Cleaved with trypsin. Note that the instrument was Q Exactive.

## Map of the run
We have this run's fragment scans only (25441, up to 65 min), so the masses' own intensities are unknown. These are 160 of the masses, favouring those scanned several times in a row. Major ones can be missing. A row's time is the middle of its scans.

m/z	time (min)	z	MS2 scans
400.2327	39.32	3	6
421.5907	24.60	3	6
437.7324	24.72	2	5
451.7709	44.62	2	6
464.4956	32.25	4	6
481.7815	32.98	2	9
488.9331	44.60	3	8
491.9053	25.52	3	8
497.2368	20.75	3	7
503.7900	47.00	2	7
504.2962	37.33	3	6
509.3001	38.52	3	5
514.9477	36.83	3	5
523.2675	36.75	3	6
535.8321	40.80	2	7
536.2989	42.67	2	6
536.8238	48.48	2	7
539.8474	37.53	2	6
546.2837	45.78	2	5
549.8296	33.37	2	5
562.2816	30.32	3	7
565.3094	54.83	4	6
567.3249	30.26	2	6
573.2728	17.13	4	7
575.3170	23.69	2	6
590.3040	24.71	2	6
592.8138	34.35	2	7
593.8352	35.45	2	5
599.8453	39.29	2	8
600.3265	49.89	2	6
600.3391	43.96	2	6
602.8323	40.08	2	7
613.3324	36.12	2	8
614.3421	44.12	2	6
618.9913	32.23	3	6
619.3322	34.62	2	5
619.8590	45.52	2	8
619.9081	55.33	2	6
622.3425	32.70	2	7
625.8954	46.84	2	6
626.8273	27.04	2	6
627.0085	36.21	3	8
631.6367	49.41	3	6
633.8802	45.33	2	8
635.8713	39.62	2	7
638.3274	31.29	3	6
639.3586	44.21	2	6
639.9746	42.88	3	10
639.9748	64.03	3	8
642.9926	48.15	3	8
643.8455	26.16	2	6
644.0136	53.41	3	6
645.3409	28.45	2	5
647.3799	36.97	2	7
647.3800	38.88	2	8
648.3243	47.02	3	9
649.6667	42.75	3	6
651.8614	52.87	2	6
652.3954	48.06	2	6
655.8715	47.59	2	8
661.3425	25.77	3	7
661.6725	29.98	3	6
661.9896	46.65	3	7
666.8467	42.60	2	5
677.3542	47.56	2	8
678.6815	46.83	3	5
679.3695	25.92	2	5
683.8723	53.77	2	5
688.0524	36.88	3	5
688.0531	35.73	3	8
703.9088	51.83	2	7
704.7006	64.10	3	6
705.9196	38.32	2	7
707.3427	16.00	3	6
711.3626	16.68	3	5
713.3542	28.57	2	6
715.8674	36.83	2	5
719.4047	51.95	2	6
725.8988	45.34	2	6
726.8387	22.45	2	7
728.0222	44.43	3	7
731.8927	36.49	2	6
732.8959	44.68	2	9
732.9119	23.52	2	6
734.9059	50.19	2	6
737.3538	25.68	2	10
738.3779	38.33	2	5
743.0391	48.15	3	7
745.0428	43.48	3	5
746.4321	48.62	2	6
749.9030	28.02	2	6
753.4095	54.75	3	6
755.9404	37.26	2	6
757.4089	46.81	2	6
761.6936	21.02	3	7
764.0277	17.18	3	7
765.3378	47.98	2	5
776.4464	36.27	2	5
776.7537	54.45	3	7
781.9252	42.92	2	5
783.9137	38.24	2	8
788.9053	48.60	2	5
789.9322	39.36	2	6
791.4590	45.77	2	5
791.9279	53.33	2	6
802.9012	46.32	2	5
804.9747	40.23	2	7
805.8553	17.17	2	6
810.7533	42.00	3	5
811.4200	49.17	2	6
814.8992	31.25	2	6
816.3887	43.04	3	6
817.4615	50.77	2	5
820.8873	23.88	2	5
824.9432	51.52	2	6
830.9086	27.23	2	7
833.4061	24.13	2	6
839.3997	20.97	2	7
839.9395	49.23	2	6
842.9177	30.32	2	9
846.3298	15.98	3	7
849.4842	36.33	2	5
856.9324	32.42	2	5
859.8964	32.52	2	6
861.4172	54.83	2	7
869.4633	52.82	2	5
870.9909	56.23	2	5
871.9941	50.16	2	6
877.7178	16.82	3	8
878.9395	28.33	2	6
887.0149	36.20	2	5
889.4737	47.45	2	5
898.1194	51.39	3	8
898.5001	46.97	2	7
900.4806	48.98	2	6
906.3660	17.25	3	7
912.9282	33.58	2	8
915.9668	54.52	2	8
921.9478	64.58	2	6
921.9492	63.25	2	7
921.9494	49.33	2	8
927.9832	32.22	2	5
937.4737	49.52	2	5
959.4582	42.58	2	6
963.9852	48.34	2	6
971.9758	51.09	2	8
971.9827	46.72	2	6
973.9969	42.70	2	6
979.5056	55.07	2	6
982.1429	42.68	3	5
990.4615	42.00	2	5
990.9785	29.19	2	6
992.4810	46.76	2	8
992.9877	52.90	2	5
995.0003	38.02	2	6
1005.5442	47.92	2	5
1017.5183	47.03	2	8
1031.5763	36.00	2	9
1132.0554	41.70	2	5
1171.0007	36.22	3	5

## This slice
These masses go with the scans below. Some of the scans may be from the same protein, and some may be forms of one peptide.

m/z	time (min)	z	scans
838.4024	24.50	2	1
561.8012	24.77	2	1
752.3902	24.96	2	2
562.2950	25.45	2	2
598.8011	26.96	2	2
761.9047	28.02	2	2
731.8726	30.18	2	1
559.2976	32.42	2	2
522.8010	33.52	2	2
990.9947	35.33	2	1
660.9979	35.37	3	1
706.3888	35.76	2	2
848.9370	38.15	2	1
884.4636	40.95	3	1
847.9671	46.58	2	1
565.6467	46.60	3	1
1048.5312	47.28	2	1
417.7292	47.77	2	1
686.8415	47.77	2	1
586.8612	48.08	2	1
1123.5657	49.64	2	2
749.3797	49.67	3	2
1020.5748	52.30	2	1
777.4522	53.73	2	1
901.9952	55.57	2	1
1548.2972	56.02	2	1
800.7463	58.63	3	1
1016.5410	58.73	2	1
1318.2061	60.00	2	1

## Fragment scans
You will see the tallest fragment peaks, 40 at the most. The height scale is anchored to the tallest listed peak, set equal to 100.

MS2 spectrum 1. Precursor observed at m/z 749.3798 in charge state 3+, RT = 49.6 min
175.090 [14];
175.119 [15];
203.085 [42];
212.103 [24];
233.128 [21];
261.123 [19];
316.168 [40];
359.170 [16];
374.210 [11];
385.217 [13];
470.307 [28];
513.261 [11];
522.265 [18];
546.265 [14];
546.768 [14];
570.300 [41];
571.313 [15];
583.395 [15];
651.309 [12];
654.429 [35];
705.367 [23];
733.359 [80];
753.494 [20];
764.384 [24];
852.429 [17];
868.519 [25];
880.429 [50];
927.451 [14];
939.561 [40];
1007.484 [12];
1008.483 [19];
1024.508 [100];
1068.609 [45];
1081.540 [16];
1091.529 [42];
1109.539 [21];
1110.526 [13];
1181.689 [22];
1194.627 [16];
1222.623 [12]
Ranking:
1) RLDANYFQTLPYLENFNK (prob. 0.99)
Peak identities:
233.128 → internal-PY-CO
261.123 → internal-PY
374.210 → internal-LPY
385.217 → b(3)
522.265 → y(4)
546.265 → b(9)-H2O 2+
546.768 → b(9)-NH3 2+
570.300 → b(5)
651.309 → y(5)
705.367 → a(6)
733.359 → b(6)
764.384 → y(6)
852.429 → a(7)
880.429 → b(7)
927.451 → y(7)
1007.484 → y(8)-NH3
1008.483 → b(8)
1024.508 → y(8)
1081.540 → a(9)
1091.529 → b(9)-H2O
1109.539 → b(9)
1194.627 → a(10)
1222.623 → b(10)
Likely interfering peptide: MALLEADVALPVVR/2 at m/z 748.93, with y(1) 175.119, b(2) 203.085, b(3) 316.168, y(4) 470.307, y(5) 583.395, y(6) 654.429, y(7) 753.494, y(8) 868.519, y(9) 939.561, y(10) 1068.609, y(11) 1181.689

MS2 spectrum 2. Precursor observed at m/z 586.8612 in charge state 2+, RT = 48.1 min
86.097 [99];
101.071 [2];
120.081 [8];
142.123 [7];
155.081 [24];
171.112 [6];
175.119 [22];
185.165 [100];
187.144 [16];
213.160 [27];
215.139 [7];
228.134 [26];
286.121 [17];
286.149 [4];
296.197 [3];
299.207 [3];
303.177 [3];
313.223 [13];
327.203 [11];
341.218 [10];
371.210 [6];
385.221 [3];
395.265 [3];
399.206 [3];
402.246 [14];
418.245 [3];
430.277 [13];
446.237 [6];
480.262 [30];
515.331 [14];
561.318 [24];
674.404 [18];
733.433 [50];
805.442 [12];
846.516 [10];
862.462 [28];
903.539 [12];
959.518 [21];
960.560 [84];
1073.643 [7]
Ranking:
1) VLGGLFAIVQR (prob. 0.99)
Peak identities:
86.097 → Imm-L/I
101.071 → Imm-Q
120.081 → Imm-F
171.112 → internal-LG
175.119 → y(1)
185.165 → a(2)
213.160 → b(2)
228.134 → internal-VQ
286.149 → y(2)-NH3
299.207 → a(4)
303.177 → y(2)
327.203 → b(4)
341.218 → internal-IVQ
385.221 → y(3)-NH3
402.246 → y(3)
515.331 → y(4)
733.433 → y(6)
846.516 → y(7)
903.539 → y(8)
960.560 → y(9)
1073.643 → y(10)
Likely interfering peptide: ITPGMLMAALR/2 at m/z 587.33, with b(2) 215.139, y(4) 430.277, y(5) 561.318, y(6) 674.404, y(7) 805.442, y(8) 862.462, y(9) 959.518

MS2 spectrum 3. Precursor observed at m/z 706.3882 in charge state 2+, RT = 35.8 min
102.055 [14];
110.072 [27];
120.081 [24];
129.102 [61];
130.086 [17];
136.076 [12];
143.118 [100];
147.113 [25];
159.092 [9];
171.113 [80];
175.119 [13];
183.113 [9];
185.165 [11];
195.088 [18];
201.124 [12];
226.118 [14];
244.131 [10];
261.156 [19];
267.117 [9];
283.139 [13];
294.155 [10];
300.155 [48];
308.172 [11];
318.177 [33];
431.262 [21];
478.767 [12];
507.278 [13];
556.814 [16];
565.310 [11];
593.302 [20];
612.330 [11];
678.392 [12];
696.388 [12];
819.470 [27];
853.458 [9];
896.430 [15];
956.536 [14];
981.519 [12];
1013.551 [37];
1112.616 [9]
Ranking:
1) GIEVGHIFQLGNK (prob. 0.99)
Peak identities:
102.055 → Imm-E
110.072 → Imm-H
120.081 → Imm-F
129.102 → y(1)-H2O
130.086 → y(1)-NH3
143.118 → a(2)
147.113 → y(1)
171.113 → b(2)
195.088 → internal-GH
244.131 → y(2)-NH3
261.156 → y(2)
294.155 → internal-VGH
300.155 → b(3)
308.172 → internal-GHI
318.177 → y(3)
431.262 → y(4)
478.767 → y(8) 2+
507.278 → y(9) 2+
556.814 → y(10) 2+
565.310 → a(6)
593.302 → b(6)
612.330 → y(11)-H2O 2+
819.470 → y(7)
853.458 → b(8)
956.536 → y(8)
981.519 → b(9)
1013.551 → y(9)
1112.616 → y(10)

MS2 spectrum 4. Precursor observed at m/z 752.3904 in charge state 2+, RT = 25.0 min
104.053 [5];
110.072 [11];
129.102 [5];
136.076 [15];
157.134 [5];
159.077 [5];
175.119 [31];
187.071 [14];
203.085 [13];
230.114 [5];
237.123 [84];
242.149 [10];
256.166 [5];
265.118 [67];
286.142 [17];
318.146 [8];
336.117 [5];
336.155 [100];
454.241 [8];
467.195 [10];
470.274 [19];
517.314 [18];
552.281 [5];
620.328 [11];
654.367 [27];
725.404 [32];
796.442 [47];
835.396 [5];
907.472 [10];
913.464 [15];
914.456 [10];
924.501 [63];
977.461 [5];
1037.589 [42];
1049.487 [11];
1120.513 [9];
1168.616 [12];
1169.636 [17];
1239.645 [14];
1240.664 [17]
Ranking:
1) TYAMLQAAHTQLR (prob. 0.99)
Peak identities:
104.053 → Imm-M
110.072 → Imm-H
136.076 → Imm-Y
175.119 → y(1)
203.085 → internal-AM
230.114 → internal-TQ
237.123 → a(2)
242.149 → internal-LQ
265.118 → b(2)
318.146 → b(3)-H2O
336.155 → b(3)
454.241 → y(8)-NH3 2+
467.195 → b(4)
517.314 → y(4)
620.328 → y(11) 2+
654.367 → y(5)
725.404 → y(6)
796.442 → y(7)
907.472 → y(8)-NH3
924.501 → y(8)
1037.589 → y(9)
1168.616 → y(10)

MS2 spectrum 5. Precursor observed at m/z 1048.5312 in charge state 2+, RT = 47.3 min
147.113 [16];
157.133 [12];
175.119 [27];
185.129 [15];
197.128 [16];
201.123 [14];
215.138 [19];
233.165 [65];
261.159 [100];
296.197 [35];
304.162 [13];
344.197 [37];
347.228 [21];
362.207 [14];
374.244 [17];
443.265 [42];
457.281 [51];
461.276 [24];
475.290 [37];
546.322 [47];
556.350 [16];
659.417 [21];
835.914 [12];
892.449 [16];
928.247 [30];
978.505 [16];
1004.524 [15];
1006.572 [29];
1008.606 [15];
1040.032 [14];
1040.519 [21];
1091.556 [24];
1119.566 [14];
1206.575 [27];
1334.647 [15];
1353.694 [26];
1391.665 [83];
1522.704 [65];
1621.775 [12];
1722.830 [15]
Ranking:
1) IFITVM[+15.9949]GQDSAEEIAQSIK (prob. 0.98)
Peak identities:
147.113 → y(1)
157.133 → internal-IA-CO
185.129 → internal-IA
197.128 → internal-IT-H2O
201.123 → internal-TV
215.138 → internal-IT
233.165 → a(2)
261.159 → b(2)
344.197 → internal-FIT-H2O
347.228 → y(3)
362.207 → internal-FIT
374.244 → b(3)
457.281 → b(4)-H2O
461.276 → internal-FITV
475.290 → b(4)
546.322 → y(5)
556.350 → b(5)-H2O
1522.704 → y(14)
1621.775 → b(15)
1722.830 → y(16)

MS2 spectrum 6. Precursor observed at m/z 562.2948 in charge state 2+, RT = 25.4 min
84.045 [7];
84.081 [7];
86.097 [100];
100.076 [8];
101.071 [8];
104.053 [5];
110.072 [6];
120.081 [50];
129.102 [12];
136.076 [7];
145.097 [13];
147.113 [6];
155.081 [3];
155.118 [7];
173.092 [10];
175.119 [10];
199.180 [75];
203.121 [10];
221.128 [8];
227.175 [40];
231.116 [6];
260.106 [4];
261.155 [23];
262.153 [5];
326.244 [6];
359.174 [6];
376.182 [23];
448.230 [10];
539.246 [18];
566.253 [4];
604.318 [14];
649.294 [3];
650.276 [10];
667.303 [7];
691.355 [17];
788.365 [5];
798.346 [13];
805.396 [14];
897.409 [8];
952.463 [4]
Ranking:
1) LIVMQYN[+0.9840]GGK (prob. 0.99)
Peak identities:
84.045 → Imm-Q-NH3
84.081 → Imm-K-NH3
86.097 → Imm-L/I
101.071 → Imm-Q
104.053 → Imm-M
129.102 → y(1)-H2O
136.076 → Imm-Y
147.113 → y(1)
199.180 → a(2)
203.121 → internal-VM-CO
227.175 → b(2)
231.116 → internal-VM
260.106 → internal-MQ
261.155 → y(3)
326.244 → b(3)
359.174 → internal-VMQ
376.182 → y(4)
539.246 → y(5)
650.276 → y(6)-NH3
667.303 → y(6)
798.346 → y(7)
897.409 → y(8)

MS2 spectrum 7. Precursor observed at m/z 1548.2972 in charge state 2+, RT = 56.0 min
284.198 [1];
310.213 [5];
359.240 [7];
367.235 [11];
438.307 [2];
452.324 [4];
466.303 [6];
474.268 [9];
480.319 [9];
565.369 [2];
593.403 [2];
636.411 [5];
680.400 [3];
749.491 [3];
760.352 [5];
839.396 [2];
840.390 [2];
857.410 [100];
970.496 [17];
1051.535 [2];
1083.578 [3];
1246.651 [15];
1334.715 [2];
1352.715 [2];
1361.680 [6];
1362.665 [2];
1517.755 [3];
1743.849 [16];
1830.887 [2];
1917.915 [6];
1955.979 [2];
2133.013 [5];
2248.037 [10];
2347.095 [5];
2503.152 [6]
Ranking:
1) LGIPVIGVVDTNSSPEGVDYIIPGNDDAIR (prob. 0.99)
Peak identities:
284.198 → b(3)
310.213 → internal-IPV
359.240 → y(3)
367.235 → internal-GIPV
452.324 → a(5)
466.303 → internal-PVIGV
474.268 → y(4)
480.319 → b(5)
565.369 → internal-PVIGVV
593.403 → b(6)
749.491 → b(8)
760.352 → y(7)
839.396 → y(8)-H2O
840.390 → y(8)-NH3
857.410 → y(8)
970.496 → y(9)
1083.578 → y(10)
1246.651 → y(11)
1334.715 → b(14)-H2O
1361.680 → y(12)
1517.755 → y(14)
1743.849 → y(16)
1830.887 → y(17)
1917.915 → y(18)
2133.013 → y(20)
2248.037 → y(21)
2347.095 → y(22)

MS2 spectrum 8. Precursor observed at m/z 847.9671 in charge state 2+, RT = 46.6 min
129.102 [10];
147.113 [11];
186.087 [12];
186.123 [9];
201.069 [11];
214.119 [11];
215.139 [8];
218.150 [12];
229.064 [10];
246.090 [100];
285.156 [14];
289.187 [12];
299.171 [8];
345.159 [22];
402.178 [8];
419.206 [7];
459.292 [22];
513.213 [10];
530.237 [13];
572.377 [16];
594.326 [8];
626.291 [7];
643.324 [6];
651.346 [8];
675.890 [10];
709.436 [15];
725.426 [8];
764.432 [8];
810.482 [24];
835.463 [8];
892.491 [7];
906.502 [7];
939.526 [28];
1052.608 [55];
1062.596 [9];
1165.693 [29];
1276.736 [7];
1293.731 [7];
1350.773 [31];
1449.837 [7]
Ranking:
1) MNVGQILETHLGLAAK (prob. 0.99)
Peak identities:
129.102 → y(1)-H2O
147.113 → y(1)
186.087 → internal-GQ
186.123 → internal-NV-CO
214.119 → internal-NV
218.150 → y(2)
229.064 → b(2)-NH3
246.090 → b(2)
285.156 → internal-VGQ
289.187 → y(3)
299.171 → internal-GQI
345.159 → b(3)
402.178 → b(4)
459.292 → y(5)
513.213 → b(5)-NH3
530.237 → b(5)
572.377 → y(6)
626.291 → b(6)-NH3
643.324 → b(6)
675.890 → y(13) 2+
709.436 → y(7)
725.426 → y(14) 2+
810.482 → y(8)
939.526 → y(9)
1052.608 → y(10)
1165.693 → y(11)
1276.736 → y(12)-NH3
1350.773 → y(13)
1449.837 → y(14)

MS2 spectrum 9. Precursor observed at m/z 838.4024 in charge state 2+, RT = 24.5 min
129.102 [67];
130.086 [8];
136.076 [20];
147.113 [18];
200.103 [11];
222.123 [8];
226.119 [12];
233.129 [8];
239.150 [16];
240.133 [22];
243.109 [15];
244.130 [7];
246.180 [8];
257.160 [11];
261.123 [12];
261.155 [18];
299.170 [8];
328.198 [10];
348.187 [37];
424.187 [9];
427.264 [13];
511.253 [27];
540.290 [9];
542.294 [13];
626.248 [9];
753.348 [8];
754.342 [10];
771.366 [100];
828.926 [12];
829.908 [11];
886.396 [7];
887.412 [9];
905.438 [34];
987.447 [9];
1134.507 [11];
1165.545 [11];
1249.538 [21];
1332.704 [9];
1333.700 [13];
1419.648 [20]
Ranking:
1) KQAVDFTDPYYSNK (prob. 0.99)
Peak identities:
129.102 → y(1)-H2O
130.086 → y(1)-NH3
136.076 → Imm-Y
147.113 → y(1)
200.103 → internal-QA
233.129 → internal-PY-CO
239.150 → b(2)-H2O
240.133 → b(2)-NH3
244.130 → y(2)-NH3
257.160 → b(2)
261.123 → internal-PY
261.155 → y(2)
299.170 → internal-QAV
328.198 → b(3)
348.187 → y(3)
424.187 → internal-PYY
427.264 → b(4)
511.253 → y(4)
542.294 → b(5)
753.348 → y(6)-H2O
754.342 → y(6)-NH3
771.366 → y(6)
886.396 → y(7)
905.438 → b(8)
987.447 → y(8)
1134.507 → y(9)
1165.545 → b(10)
1249.538 → y(10)
1419.648 → y(12)

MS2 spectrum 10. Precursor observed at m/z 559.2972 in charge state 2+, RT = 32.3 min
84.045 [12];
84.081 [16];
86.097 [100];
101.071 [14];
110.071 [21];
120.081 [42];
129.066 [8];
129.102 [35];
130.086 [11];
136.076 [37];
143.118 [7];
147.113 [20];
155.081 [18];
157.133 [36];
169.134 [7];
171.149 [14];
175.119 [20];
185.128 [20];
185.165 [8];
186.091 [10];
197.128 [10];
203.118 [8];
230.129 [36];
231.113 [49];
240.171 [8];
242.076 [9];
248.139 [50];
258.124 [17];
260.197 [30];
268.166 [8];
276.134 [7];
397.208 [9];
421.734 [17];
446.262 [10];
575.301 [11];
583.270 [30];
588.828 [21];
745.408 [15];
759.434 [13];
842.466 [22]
Ranking:
1) QFPGIEADLK (prob. 0.99)
Peak identities:
84.045 → Imm-E-H2O
84.081 → Imm-K-NH3
86.097 → Imm-L/I
101.071 → a(1)
120.081 → Imm-F
129.102 → y(1)-H2O
130.086 → y(1)-NH3
147.113 → y(1)
155.081 → internal-PG
248.139 → a(2)
258.124 → b(2)-H2O
260.197 → y(2)
268.166 → internal-PGI
276.134 → b(2)
397.208 → internal-PGIE
421.734 → y(8) 2+
446.262 → y(4)
575.301 → y(5)
583.270 → internal-PGIEAD
745.408 → y(7)
842.466 → y(8)

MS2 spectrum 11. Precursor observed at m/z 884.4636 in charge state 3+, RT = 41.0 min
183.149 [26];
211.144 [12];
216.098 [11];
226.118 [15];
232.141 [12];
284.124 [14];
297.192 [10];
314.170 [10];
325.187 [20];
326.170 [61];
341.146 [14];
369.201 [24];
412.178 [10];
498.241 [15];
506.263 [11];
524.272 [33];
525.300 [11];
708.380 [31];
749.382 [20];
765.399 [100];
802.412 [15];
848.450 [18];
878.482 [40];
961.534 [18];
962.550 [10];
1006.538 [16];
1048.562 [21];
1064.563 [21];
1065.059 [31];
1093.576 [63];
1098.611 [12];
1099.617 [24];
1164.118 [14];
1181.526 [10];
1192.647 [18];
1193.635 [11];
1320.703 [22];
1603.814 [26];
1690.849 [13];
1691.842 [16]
Ranking:
1) PLDPTPGAVLSPADGAVSQLGPIEHGR (prob. 0.99)
Peak identities:
183.149 → a(2)
211.144 → b(2)
216.098 → internal-SQ
226.118 → internal-PGA
232.141 → y(2)
284.124 → internal-PAD
325.187 → internal-PGAV
326.170 → b(3)
341.146 → internal-PADG
369.201 → y(3)
498.241 → y(4)
506.263 → b(5)-H2O
524.272 → b(5)
525.300 → internal-PGAVLS
708.380 → y(6)
749.382 → b(8)
765.399 → y(7)
802.412 → y(16) 2+
848.450 → b(9)
878.482 → y(8)
961.534 → b(10)
1006.538 → y(9)
1048.562 → b(11)
1064.563 → y(22) 2+
1065.059 → y(22) 2+ isotope
1093.576 → y(10)
1192.647 → y(11)
1320.703 → y(13)
1603.814 → y(16)
1690.849 → y(17)
1691.842 → y(17) isotope

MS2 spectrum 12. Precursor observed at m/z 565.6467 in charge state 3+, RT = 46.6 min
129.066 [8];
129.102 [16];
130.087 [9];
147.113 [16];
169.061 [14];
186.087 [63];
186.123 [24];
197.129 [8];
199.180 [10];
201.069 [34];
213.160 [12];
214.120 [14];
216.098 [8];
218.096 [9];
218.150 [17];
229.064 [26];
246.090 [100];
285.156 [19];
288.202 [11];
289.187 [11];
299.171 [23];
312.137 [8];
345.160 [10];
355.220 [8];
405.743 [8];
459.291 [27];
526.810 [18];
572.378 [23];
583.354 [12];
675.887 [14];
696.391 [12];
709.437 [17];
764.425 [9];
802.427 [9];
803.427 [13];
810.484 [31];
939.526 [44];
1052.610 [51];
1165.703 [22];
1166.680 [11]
Same neutral mass as scan 8, in a different charge state and at about the same time. Recurring here: that scan's y(5), y(6), y(7), y(8), y(9), y(10), y(11) and y(13) 2+.
Ranking:
1) MNVGQILETHLGLAAK (prob. 0.99)
Peak identities:
129.102 → y(1)-H2O
130.087 → y(1)-NH3
147.113 → y(1)
186.087 → internal-GQ
186.123 → internal-NV-CO
214.120 → internal-NV
218.096 → a(2)
218.150 → y(2)
229.064 → b(2)-NH3
246.090 → b(2)
285.156 → internal-VGQ
289.187 → y(3)
299.171 → internal-GQI
345.160 → b(3)
355.220 → y(7) 2+
405.743 → y(8) 2+
459.291 → y(5)
526.810 → y(10) 2+
572.378 → y(6)
583.354 → y(11) 2+
675.887 → y(13) 2+
709.437 → y(7)
810.484 → y(8)
939.526 → y(9)
1052.610 → y(10)
1165.703 → y(11)

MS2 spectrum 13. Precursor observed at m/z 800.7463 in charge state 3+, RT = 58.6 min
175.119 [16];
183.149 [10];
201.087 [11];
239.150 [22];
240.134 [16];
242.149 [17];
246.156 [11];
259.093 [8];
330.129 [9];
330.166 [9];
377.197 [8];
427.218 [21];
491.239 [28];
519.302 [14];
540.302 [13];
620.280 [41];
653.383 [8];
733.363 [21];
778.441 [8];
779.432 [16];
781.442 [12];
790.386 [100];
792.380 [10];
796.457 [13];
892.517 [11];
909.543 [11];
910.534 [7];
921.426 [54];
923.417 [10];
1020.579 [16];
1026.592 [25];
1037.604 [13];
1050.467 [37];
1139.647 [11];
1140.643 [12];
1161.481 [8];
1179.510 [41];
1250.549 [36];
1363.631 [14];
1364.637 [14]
Ranking:
1) QKPITDLLQLAEEMGIENMAR (prob. 0.99)
Peak identities:
175.119 → y(1)
201.087 → internal-AE
239.150 → b(2)-H2O
240.134 → b(2)-NH3
242.149 → internal-LQ
246.156 → y(2)
259.093 → internal-EE
330.129 → internal-AEE
330.166 → internal-ITD
377.197 → y(3)
427.218 → internal-PITD
491.239 → y(4)
519.302 → b(9) 2+
540.302 → internal-PITDL
620.280 → y(5)
653.383 → internal-PITDLL
733.363 → y(6)
778.441 → b(7)-H2O
779.432 → b(7)-NH3
790.386 → y(7)
796.457 → b(7)
892.517 → b(8)-NH3
909.543 → b(8)
921.426 → y(8)
1020.579 → b(9)-NH3
1037.604 → b(9)
1050.467 → y(9)
1179.510 → y(10)
1250.549 → y(11)
1363.631 → y(12)
1364.637 → y(12) isotope

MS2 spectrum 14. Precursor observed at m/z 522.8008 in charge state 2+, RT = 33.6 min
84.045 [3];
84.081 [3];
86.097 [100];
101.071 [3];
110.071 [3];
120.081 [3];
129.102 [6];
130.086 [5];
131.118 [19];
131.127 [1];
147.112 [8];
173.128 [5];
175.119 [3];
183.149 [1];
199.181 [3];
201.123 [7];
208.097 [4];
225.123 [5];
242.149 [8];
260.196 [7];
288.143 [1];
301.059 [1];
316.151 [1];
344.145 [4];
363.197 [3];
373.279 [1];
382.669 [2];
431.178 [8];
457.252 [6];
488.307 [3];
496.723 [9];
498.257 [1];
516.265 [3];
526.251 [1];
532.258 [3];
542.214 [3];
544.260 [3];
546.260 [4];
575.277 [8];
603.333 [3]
Ranking:
1) IQSLDDIIK (prob. 0.99)
Peak identities:
84.045 → Imm-Q-NH3
84.081 → Imm-K-NH3
86.097 → Imm-L/I
101.071 → Imm-Q
129.102 → y(1)-H2O
130.086 → y(1)-NH3
147.112 → y(1)
173.128 → internal-SL-CO
201.123 → internal-SL
225.123 → b(2)-NH3
242.149 → b(2)
260.196 → y(2)
316.151 → internal-SLD
344.145 → internal-LDD
373.279 → y(3)
431.178 → internal-SLDD
457.252 → y(8)-H2O 2+
488.307 → y(4)
603.333 → y(5)

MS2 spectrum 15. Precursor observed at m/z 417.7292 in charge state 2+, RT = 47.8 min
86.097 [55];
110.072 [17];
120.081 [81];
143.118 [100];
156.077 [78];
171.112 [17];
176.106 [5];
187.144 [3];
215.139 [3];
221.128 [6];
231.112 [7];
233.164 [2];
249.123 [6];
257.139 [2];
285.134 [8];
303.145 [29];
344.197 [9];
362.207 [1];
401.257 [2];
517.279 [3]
Ranking:
1) GLFTLFH (prob. 0.95)
Peak identities:
86.097 → Imm-L/I
110.072 → Imm-H
120.081 → Imm-F
143.118 → a(2)
156.077 → y(1)
171.112 → b(2)
187.144 → internal-TL-CO
215.139 → internal-TL
221.128 → internal-FT-CO
231.112 → internal-FT-H2O
249.123 → internal-FT
285.134 → y(2)-H2O
303.145 → y(2)
344.197 → internal-LFT-H2O
362.207 → internal-LFT
517.279 → y(4)

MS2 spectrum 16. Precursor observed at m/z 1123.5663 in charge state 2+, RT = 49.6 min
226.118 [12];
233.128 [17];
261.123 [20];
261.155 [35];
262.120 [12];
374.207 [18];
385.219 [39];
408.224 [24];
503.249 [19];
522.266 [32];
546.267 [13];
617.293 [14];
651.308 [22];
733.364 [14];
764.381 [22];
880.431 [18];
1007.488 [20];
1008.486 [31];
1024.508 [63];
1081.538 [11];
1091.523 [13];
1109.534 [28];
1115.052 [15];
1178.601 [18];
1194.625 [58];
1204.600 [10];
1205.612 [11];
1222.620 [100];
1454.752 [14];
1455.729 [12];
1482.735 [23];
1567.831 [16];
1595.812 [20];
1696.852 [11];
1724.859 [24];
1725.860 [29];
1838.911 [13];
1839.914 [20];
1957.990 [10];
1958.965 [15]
The same neutral mass as scan 1, in a different charge state and at about the same time. Recurring here: scan 1's b(6), b(7), b(8), b(9), b(10), y(4), y(5) and y(8).
Ranking:
1) RLDANYFQTLPYLENFNK (prob. 0.99)
Peak identities:
233.128 → internal-PY-CO
261.123 → internal-PY
261.155 → y(2)
262.120 → internal-NF
374.207 → internal-LPY
385.219 → b(3)
408.224 → y(3)
503.249 → internal-PYLE
522.266 → y(4)
546.267 → b(9)-H2O 2+
617.293 → internal-PYLEN
651.308 → y(5)
733.364 → b(6)
880.431 → b(7)
1007.488 → y(8)-NH3
1008.486 → b(8)
1024.508 → y(8)
1081.538 → a(9)
1091.523 → b(9)-H2O
1109.534 → b(9)
1115.052 → precursor-NH3 2+
1194.625 → a(10)
1204.600 → b(10)-H2O
1205.612 → b(10)-H2O isotope
1222.620 → b(10)
1482.735 → b(12)
1567.831 → a(13)
1595.812 → b(13)
1724.859 → b(14)
1725.860 → b(14) isotope
1838.911 → b(15)
1839.914 → b(15) isotope

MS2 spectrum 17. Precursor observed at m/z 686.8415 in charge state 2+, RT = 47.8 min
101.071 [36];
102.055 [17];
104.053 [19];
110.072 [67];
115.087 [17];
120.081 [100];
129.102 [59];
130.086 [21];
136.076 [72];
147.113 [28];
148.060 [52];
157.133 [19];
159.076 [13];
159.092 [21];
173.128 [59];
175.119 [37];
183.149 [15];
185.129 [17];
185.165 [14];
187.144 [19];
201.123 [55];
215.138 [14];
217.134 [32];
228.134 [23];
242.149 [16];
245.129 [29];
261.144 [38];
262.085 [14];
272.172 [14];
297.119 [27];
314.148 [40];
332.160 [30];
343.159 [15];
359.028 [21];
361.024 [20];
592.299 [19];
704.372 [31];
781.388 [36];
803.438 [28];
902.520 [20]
Ranking:
1) INDKYFPFSIE (prob. 0.99)
Peak identities:
102.055 → Imm-E
120.081 → Imm-F
136.076 → Imm-Y
148.060 → y(1)
228.134 → b(2)
261.144 → y(2)
314.148 → internal-PFS-H2O
332.160 → internal-PFS
343.159 → b(3)
592.299 → y(5)
781.388 → b(6)

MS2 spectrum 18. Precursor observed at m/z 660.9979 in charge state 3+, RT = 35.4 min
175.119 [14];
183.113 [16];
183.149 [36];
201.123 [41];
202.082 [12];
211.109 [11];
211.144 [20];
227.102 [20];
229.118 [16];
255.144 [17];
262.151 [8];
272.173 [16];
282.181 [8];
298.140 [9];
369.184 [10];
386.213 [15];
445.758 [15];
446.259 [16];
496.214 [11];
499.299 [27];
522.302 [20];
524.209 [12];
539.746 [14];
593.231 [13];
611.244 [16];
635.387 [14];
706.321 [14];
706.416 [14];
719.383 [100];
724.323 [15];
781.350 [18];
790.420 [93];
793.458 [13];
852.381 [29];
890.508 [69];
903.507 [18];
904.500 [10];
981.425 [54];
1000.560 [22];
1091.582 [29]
Ranking:
1) ADEAHSIGAEPLAGYLNPR (prob. 0.99)
Peak identities:
175.119 → y(1)
183.113 → internal-SI-H2O
183.149 → internal-PL-CO
201.123 → internal-SI
211.144 → internal-PL
227.102 → internal-EP
255.144 → y(2)-NH3
272.173 → y(2)
282.181 → internal-PLA
298.140 → internal-AEP
369.184 → y(3)-NH3
386.213 → y(3)
496.214 → a(5)
499.299 → y(4)
524.209 → b(5)
539.746 → b(11) 2+
593.231 → b(6)-H2O
611.244 → b(6)
706.321 → b(7)-H2O
719.383 → y(6)
724.323 → b(7)
781.350 → b(8)
790.420 → y(7)
852.381 → b(9)
903.507 → y(8)
981.425 → b(10)
1000.560 → y(9)

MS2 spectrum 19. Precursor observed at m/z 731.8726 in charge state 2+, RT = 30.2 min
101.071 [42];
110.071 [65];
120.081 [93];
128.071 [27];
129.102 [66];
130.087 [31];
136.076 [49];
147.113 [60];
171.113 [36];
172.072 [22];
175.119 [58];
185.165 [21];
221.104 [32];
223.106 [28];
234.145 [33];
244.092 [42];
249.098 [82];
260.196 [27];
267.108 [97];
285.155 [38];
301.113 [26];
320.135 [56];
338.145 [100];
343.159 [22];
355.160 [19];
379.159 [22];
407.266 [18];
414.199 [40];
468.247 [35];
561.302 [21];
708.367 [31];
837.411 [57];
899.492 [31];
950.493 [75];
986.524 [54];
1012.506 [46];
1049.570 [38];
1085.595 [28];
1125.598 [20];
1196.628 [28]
Ranking:
1) EHAIGSNEAFFLK (prob. 0.99)
Peak identities:
110.071 → Imm-H
120.081 → Imm-F
129.102 → y(1)-H2O
130.087 → y(1)-NH3
147.113 → y(1)
171.113 → internal-IG
244.092 → internal-NE
249.098 → b(2)-H2O
260.196 → y(2)
267.108 → b(2)
320.135 → b(3)-H2O
338.145 → b(3)
407.266 → y(3)
1012.506 → y(9)
1125.598 → y(10)
1196.628 → y(11)

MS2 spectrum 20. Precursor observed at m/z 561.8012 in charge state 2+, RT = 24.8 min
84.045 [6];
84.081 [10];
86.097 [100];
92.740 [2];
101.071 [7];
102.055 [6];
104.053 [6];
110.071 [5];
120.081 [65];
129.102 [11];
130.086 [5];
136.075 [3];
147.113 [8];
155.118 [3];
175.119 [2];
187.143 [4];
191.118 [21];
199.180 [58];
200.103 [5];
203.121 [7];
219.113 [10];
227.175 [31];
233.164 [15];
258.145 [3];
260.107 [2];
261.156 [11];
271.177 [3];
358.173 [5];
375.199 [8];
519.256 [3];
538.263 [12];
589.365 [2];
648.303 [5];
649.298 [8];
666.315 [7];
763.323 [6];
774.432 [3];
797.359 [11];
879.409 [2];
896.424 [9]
Compared with scan 6, the neutral mass is about 0.99 Da lighter. The peaks in common include scan 6's b(2), y(1) and y(3). Shifted by that mass: scan 6's y(4) to 375.199, y(5) to 538.263, y(6) to 666.315, y(7) to 797.359, y(8) to 896.424.
Ranking:
1) LIVMQYNGGK (prob. 0.99)
Peak identities:
84.045 → Imm-Q-NH3
84.081 → Imm-K-NH3
86.097 → Imm-L/I
101.071 → Imm-Q
104.053 → Imm-M
129.102 → y(1)-H2O
130.086 → y(1)-NH3
136.075 → Imm-Y
147.113 → y(1)
199.180 → a(2)
227.175 → b(2)
260.107 → internal-MQ
261.156 → y(3)
358.173 → y(4)-NH3
375.199 → y(4)
538.263 → y(5)
649.298 → y(6)-NH3
666.315 → y(6)
797.359 → y(7)
879.409 → y(8)-NH3
896.424 → y(8)

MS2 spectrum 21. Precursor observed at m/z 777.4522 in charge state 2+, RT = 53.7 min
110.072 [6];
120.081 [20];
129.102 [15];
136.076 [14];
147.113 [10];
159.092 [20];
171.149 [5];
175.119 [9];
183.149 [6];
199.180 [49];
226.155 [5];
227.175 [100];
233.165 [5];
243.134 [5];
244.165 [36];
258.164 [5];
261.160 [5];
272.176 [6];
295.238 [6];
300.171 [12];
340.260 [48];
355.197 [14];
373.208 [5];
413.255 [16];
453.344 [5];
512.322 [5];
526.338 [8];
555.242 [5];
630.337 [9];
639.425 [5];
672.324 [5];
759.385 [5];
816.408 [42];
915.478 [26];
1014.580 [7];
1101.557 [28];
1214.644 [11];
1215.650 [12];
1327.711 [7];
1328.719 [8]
Ranking:
1) ILLLWVGEGSIEPK (prob. 0.99)
Peak identities:
129.102 → y(1)-H2O
147.113 → y(1)
159.092 → Imm-W
199.180 → a(2)
226.155 → y(2)-H2O
227.175 → b(2)
243.134 → internal-IE
244.165 → y(2)
272.176 → internal-LW-CO
300.171 → internal-LW
340.260 → b(3)
355.197 → y(3)-H2O
373.208 → y(3)
413.255 → internal-LLW
453.344 → b(4)
512.322 → internal-LLWV
526.338 → internal-LLLW
639.425 → b(5)
759.385 → y(7)
816.408 → y(8)
915.478 → y(9)
1101.557 → y(10)
1214.644 → y(11)
1215.650 → y(11) isotope

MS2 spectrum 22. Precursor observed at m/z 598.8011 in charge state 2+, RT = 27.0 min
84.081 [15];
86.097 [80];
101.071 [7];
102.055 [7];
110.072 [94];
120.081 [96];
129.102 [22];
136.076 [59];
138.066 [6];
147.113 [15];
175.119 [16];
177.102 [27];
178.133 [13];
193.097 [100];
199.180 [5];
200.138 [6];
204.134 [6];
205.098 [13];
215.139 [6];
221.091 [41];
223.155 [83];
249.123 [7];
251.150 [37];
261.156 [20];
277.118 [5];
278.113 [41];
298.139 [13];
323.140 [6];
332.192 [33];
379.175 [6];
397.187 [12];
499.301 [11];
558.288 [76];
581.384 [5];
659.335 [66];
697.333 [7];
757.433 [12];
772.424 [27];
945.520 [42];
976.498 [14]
Ranking:
1) GYGFITPEAGGK (prob. 0.99)
Peak identities:
84.081 → Imm-K-NH3
86.097 → Imm-L/I
102.055 → Imm-E
120.081 → Imm-F
129.102 → y(1)-H2O
136.076 → Imm-Y
147.113 → y(1)
177.102 → internal-GF-CO
193.097 → a(2)
204.134 → y(2)
205.098 → internal-GF
215.139 → internal-IT
221.091 → b(2)
261.156 → y(3)
278.113 → b(3)
298.139 → internal-PEA
332.192 → y(4)
558.288 → y(6)
659.335 → y(7)
772.424 → y(8)

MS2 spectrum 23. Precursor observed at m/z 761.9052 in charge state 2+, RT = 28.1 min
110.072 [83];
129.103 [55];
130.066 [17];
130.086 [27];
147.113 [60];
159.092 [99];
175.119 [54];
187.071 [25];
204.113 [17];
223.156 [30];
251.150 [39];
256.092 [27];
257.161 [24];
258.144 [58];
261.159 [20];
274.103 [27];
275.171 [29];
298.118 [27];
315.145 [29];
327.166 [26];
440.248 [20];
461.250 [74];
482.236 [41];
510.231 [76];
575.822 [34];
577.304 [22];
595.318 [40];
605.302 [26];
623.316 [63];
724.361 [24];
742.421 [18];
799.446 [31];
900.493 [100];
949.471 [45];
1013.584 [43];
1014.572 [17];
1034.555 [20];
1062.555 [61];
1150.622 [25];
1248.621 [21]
Ranking:
1) GESVHITGPAIWQK (prob. 0.99)
Peak identities:
110.072 → Imm-H
129.103 → y(1)-H2O
130.086 → y(1)-NH3
147.113 → y(1)
159.092 → Imm-W
187.071 → b(2)
223.156 → internal-HI-CO
251.150 → internal-HI
256.092 → b(3)-H2O
257.161 → y(2)-H2O
258.144 → y(2)-NH3
274.103 → b(3)
275.171 → y(2)
315.145 → internal-WQ
327.166 → internal-TGPA
461.250 → y(3)
482.236 → a(5)
510.231 → b(5)
575.822 → y(10) 2+
595.318 → a(6)
605.302 → b(6)-H2O
623.316 → b(6)
724.361 → b(7)
742.421 → y(6)
799.446 → y(7)
900.493 → y(8)
949.471 → b(10)
1013.584 → y(9)
1034.555 → a(11)
1062.555 → b(11)

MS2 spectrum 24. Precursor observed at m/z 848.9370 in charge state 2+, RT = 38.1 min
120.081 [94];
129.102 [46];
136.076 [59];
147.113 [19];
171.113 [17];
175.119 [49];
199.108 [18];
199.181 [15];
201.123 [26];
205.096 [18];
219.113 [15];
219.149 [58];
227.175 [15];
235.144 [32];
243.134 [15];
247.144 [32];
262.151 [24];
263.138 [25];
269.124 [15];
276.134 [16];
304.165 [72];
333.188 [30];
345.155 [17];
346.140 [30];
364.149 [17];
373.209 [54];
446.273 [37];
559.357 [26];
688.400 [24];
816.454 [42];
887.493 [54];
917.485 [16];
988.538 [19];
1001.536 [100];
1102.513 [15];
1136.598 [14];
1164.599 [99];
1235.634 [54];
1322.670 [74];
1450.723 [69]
Ranking:
1) VFGASAYNAQEILASR (prob. 0.99)
Peak identities:
120.081 → Imm-F
136.076 → Imm-Y
175.119 → y(1)
199.181 → internal-IL-CO
205.096 → internal-FG
219.149 → a(2)
227.175 → internal-IL
243.134 → internal-EI
247.144 → b(2)
262.151 → y(2)
276.134 → internal-FGA
304.165 → b(3)
333.188 → y(3)
446.273 → y(4)
559.357 → y(5)
688.400 → y(6)
816.454 → y(7)
887.493 → y(8)
1001.536 → y(9)
1164.599 → y(10)
1235.634 → y(11)
1322.670 → y(12)
1450.723 → y(14)

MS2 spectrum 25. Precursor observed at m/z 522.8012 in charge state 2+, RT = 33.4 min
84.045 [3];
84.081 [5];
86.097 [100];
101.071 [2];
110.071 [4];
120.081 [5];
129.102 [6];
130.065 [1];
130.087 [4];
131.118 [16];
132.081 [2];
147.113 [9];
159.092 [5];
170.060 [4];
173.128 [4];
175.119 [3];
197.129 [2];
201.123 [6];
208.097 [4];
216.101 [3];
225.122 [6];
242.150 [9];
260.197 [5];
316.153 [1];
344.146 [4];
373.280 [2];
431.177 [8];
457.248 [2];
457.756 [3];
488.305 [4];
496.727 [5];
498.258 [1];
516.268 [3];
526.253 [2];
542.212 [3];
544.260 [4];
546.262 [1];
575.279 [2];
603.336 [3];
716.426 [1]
Same precursor as scan 14 and at about the same time. Shared peaks include that scan's b(2), y(1), y(2), y(3), y(4) and y(5).
Ranking:
1) IQSLDDIIK (prob. 0.99)
Peak identities:
84.045 → Imm-Q-NH3
84.081 → Imm-K-NH3
86.097 → Imm-L/I
101.071 → Imm-Q
129.102 → y(1)-H2O
130.087 → y(1)-NH3
147.113 → y(1)
173.128 → internal-SL-CO
201.123 → internal-SL
225.122 → b(2)-NH3
242.150 → b(2)
260.197 → y(2)
344.146 → internal-LDD
373.280 → y(3)
431.177 → internal-SLDD
457.248 → y(8)-H2O 2+
488.305 → y(4)
603.336 → y(5)
716.426 → y(6)

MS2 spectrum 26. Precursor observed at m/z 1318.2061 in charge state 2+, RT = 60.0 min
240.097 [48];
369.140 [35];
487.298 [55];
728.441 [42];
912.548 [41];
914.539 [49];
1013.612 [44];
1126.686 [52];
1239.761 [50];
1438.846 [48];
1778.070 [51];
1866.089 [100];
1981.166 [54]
Ranking:
1) QQEAAQDSPLEQALLVSVAGIAAGLR (prob. 0.90)
Peak identities:
240.097 → b(2)-NH3
369.140 → b(3)-NH3
487.298 → y(5)
728.441 → y(8)
914.539 → y(10)
1013.612 → y(11)
1126.686 → y(12)
1239.761 → y(13)
1438.846 → y(15)
1778.070 → y(18)

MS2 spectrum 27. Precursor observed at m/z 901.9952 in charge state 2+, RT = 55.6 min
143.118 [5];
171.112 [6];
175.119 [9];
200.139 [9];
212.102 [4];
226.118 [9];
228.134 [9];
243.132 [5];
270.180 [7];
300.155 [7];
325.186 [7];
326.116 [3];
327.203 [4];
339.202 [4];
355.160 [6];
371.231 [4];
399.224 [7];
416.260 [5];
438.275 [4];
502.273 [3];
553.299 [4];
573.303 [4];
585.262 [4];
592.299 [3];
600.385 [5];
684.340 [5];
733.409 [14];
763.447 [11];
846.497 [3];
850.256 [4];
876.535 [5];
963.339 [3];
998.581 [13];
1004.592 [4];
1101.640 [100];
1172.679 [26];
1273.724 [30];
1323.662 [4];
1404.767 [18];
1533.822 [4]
Ranking:
1) VGLEMTAPQIYALLQR (prob. 0.99)
Peak identities:
143.118 → internal-GL-CO
171.112 → internal-GL
175.119 → y(1)
226.118 → internal-PQ
243.132 → internal-LE
270.180 → b(3)
300.155 → internal-GLE
339.202 → internal-PQI
371.231 → a(4)
399.224 → b(4)
416.260 → y(3)
573.303 → internal-PQIYA
600.385 → y(5)
684.340 → b(7)-H2O
763.447 → y(6)
876.535 → y(7)
1004.592 → y(8)
1101.640 → y(9)
1172.679 → y(10)
1273.724 → y(11)
1404.767 → y(12)
1533.822 → y(13)

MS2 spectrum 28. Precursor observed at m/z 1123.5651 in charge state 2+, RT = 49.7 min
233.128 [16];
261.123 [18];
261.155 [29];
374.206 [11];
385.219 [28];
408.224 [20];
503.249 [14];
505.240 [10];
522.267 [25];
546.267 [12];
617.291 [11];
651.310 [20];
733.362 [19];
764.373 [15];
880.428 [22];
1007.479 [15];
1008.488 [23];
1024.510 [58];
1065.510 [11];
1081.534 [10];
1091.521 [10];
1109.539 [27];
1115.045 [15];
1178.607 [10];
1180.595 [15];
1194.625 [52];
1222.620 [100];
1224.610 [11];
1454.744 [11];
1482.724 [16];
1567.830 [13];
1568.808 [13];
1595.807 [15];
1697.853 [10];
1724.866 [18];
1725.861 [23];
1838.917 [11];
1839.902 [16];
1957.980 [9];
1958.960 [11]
The same neutral mass as scan 1, at another charge and at about the same time. Shared peaks include that scan's b(6), b(7), b(8), b(9), b(10), y(4), y(5) and y(8).
Ranking:
1) RLDANYFQTLPYLENFNK (prob. 0.99)
Peak identities:
233.128 → internal-PY-CO
261.123 → internal-PY
261.155 → y(2)
374.206 → internal-LPY
385.219 → b(3)
408.224 → y(3)
503.249 → internal-PYLE
505.240 → y(4)-NH3
522.267 → y(4)
546.267 → b(9)-H2O 2+
617.291 → internal-PYLEN
651.310 → y(5)
733.362 → b(6)
880.428 → b(7)
1007.479 → y(8)-NH3
1008.488 → b(8)
1024.510 → y(8)
1081.534 → a(9)
1091.521 → b(9)-H2O
1109.539 → b(9)
1115.045 → precursor-NH3 2+
1194.625 → a(10)
1222.620 → b(10)
1454.744 → a(12)
1482.724 → b(12)
1567.830 → a(13)
1595.807 → b(13)
1724.866 → b(14)
1725.861 → b(14) isotope
1838.917 → b(15)

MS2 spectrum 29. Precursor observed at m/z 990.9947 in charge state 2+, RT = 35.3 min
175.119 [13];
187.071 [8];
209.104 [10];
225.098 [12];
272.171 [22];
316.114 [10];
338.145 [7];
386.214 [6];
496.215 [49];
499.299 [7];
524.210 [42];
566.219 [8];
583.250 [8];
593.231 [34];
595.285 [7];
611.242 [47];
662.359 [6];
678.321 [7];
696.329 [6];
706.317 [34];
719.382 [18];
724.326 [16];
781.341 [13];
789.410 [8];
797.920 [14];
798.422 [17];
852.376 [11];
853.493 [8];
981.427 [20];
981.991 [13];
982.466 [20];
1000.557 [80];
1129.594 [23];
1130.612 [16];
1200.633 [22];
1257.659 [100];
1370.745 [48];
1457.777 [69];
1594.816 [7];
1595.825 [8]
Same neutral mass as scan 18, at another charge and at about the same time. Shared peaks include scan 18's b(9), b(10), y(1), y(2), y(3), y(4), y(6) and y(9).
Ranking:
1) ADEAHSIGAEPLAGYLNPR (prob. 0.99)
Peak identities:
175.119 → y(1)
187.071 → b(2)
209.104 → internal-AH
225.098 → internal-HS
272.171 → y(2)
316.114 → b(3)
338.145 → internal-EAH
386.214 → y(3)
496.215 → a(5)
499.299 → y(4)
524.210 → b(5)
583.250 → a(6)
593.231 → b(6)-H2O
611.242 → b(6)
662.359 → y(5)
696.329 → a(7)
706.317 → b(7)-H2O
719.382 → y(6)
724.326 → b(7)
781.341 → b(8)
789.410 → y(15)-NH3 2+
797.920 → y(15) 2+
798.422 → y(15) 2+ isotope
852.376 → b(9)
981.427 → b(10)
981.991 → precursor-H2O 2+
1000.557 → y(9)
1129.594 → y(10)
1200.633 → y(11)
1257.659 → y(12)
1370.745 → y(13)
1457.777 → y(14)

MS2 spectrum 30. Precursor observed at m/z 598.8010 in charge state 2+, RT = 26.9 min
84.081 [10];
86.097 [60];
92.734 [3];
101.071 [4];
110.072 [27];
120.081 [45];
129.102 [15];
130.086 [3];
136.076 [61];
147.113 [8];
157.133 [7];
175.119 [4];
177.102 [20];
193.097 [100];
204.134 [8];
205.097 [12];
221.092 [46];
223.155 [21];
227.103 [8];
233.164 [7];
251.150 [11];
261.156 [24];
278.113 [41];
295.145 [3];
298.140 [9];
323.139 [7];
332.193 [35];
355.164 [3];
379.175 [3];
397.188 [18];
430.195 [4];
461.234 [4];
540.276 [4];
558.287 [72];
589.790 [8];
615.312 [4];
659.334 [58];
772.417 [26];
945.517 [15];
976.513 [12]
The same precursor as scan 22 and at about the same time. Shared peaks include scan 22's b(3), y(1), y(2), y(3), y(4), y(6), y(7) and y(8).
Ranking:
1) GYGFITPEAGGK (prob. 0.99)
Peak identities:
84.081 → Imm-K-NH3
86.097 → Imm-L/I
120.081 → Imm-F
129.102 → y(1)-H2O
130.086 → y(1)-NH3
136.076 → Imm-Y
147.113 → y(1)
177.102 → internal-GF-CO
193.097 → a(2)
204.134 → y(2)
205.097 → internal-GF
221.092 → b(2)
227.103 → internal-PE
261.156 → y(3)
278.113 → b(3)
298.140 → internal-PEA
332.193 → y(4)
461.234 → y(5)
540.276 → y(6)-H2O
558.287 → y(6)
589.790 → precursor-H2O 2+
659.334 → y(7)
772.417 → y(8)
976.513 → y(10)

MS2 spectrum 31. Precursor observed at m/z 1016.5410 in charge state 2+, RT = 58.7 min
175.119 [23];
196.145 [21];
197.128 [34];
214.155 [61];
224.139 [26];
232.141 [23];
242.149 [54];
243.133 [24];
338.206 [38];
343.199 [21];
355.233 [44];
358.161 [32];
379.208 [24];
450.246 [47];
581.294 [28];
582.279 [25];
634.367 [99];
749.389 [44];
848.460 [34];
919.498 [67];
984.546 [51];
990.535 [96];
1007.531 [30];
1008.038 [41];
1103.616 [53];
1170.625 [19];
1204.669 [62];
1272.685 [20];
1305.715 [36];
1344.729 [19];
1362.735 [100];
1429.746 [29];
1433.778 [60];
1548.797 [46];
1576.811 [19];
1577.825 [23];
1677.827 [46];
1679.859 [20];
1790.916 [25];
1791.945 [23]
Ranking:
1) QLLEDAGTTLAAVDAIAFGR (prob. 0.99)
Peak identities:
175.119 → y(1)
214.155 → a(2)
224.139 → b(2)-H2O
232.141 → y(2)
242.149 → b(2)
243.133 → internal-LE
338.206 → b(3)-NH3
355.233 → b(3)
358.161 → internal-LED
379.208 → y(3)
450.246 → y(4)
581.294 → b(5)-H2O
582.279 → b(5)-NH3
634.367 → y(6)
749.389 → y(7)
848.460 → y(8)
919.498 → y(9)
990.535 → y(10)
1007.531 → precursor-H2O 2+
1008.038 → precursor-H2O 2+ isotope
1103.616 → y(11)
1204.669 → y(12)
1305.715 → y(13)
1344.729 → y(14)-H2O
1362.735 → y(14)
1433.778 → y(15)
1548.797 → y(16)
1677.827 → y(17)
1790.916 → y(18)

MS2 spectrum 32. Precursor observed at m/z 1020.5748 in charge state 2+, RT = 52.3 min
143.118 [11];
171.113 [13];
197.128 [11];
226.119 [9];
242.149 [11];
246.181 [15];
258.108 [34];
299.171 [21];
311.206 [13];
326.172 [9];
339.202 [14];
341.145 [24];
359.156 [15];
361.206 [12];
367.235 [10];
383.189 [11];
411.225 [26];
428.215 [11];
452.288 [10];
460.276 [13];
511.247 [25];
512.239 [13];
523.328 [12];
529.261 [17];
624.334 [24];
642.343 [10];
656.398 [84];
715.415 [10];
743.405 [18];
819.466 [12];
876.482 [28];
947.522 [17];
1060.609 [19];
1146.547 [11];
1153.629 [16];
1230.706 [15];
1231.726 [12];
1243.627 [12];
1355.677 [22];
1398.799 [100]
Ranking:
1) GIQETLPAGILAGYPVVDVK (prob. 0.99)
Peak identities:
143.118 → a(2)
171.113 → b(2)
197.128 → internal-PV
226.119 → internal-PAG
242.149 → internal-IQ
246.181 → y(2)
258.108 → internal-QE
299.171 → b(3)
339.202 → internal-LPAG
341.145 → internal-QET-H2O
359.156 → internal-QET
361.206 → y(3)
411.225 → internal-PVVD
428.215 → b(4)
452.288 → internal-PAGIL
460.276 → y(4)
511.247 → b(5)-H2O
512.239 → b(5)-NH3
529.261 → b(5)
624.334 → b(6)-H2O
642.343 → b(6)
656.398 → y(6)
819.466 → y(7)
876.482 → y(8)
947.522 → y(9)
1060.609 → y(10)
1230.706 → y(12)
1398.799 → y(14)

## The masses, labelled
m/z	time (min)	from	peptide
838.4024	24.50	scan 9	KQAVDFTDPYYSNK
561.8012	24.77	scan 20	LIVMQYNGGK
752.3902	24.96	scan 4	TYAMLQAAHTQLR
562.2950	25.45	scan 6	LIVMQYN[+0.9840]GGK
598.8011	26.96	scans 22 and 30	GYGFITPEAGGK
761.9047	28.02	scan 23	GESVHITGPAIWQK
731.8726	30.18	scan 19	EHAIGSNEAFFLK
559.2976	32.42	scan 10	QFPGIEADLK
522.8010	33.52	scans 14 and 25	IQSLDDIIK
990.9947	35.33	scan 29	ADEAHSIGAEPLAGYLNPR
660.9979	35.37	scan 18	ADEAHSIGAEPLAGYLNPR
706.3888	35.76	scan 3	GIEVGHIFQLGNK
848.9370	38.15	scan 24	VFGASAYNAQEILASR
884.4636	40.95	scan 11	PLDPTPGAVLSPADGAVSQLGPIEHGR
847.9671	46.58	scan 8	MNVGQILETHLGLAAK
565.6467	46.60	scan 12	MNVGQILETHLGLAAK
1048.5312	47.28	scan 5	IFITVM[+15.9949]GQDSAEEIAQSIK
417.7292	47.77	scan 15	GLFTLFH
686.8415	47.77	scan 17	INDKYFPFSIE
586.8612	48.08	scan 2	VLGGLFAIVQR
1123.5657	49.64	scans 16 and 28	RLDANYFQTLPYLENFNK
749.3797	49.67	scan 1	RLDANYFQTLPYLENFNK
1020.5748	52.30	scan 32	GIQETLPAGILAGYPVVDVK
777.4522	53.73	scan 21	ILLLWVGEGSIEPK
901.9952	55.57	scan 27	VGLEMTAPQIYALLQR
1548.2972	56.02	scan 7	LGIPVIGVVDTNSSPEGVDYIIPGNDDAIR
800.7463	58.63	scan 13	QKPITDLLQLAEEMGIENMAR
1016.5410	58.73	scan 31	QLLEDAGTTLAAVDAIAFGR
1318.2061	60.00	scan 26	QQEAAQDSPLEQALLVSVAGIAAGLR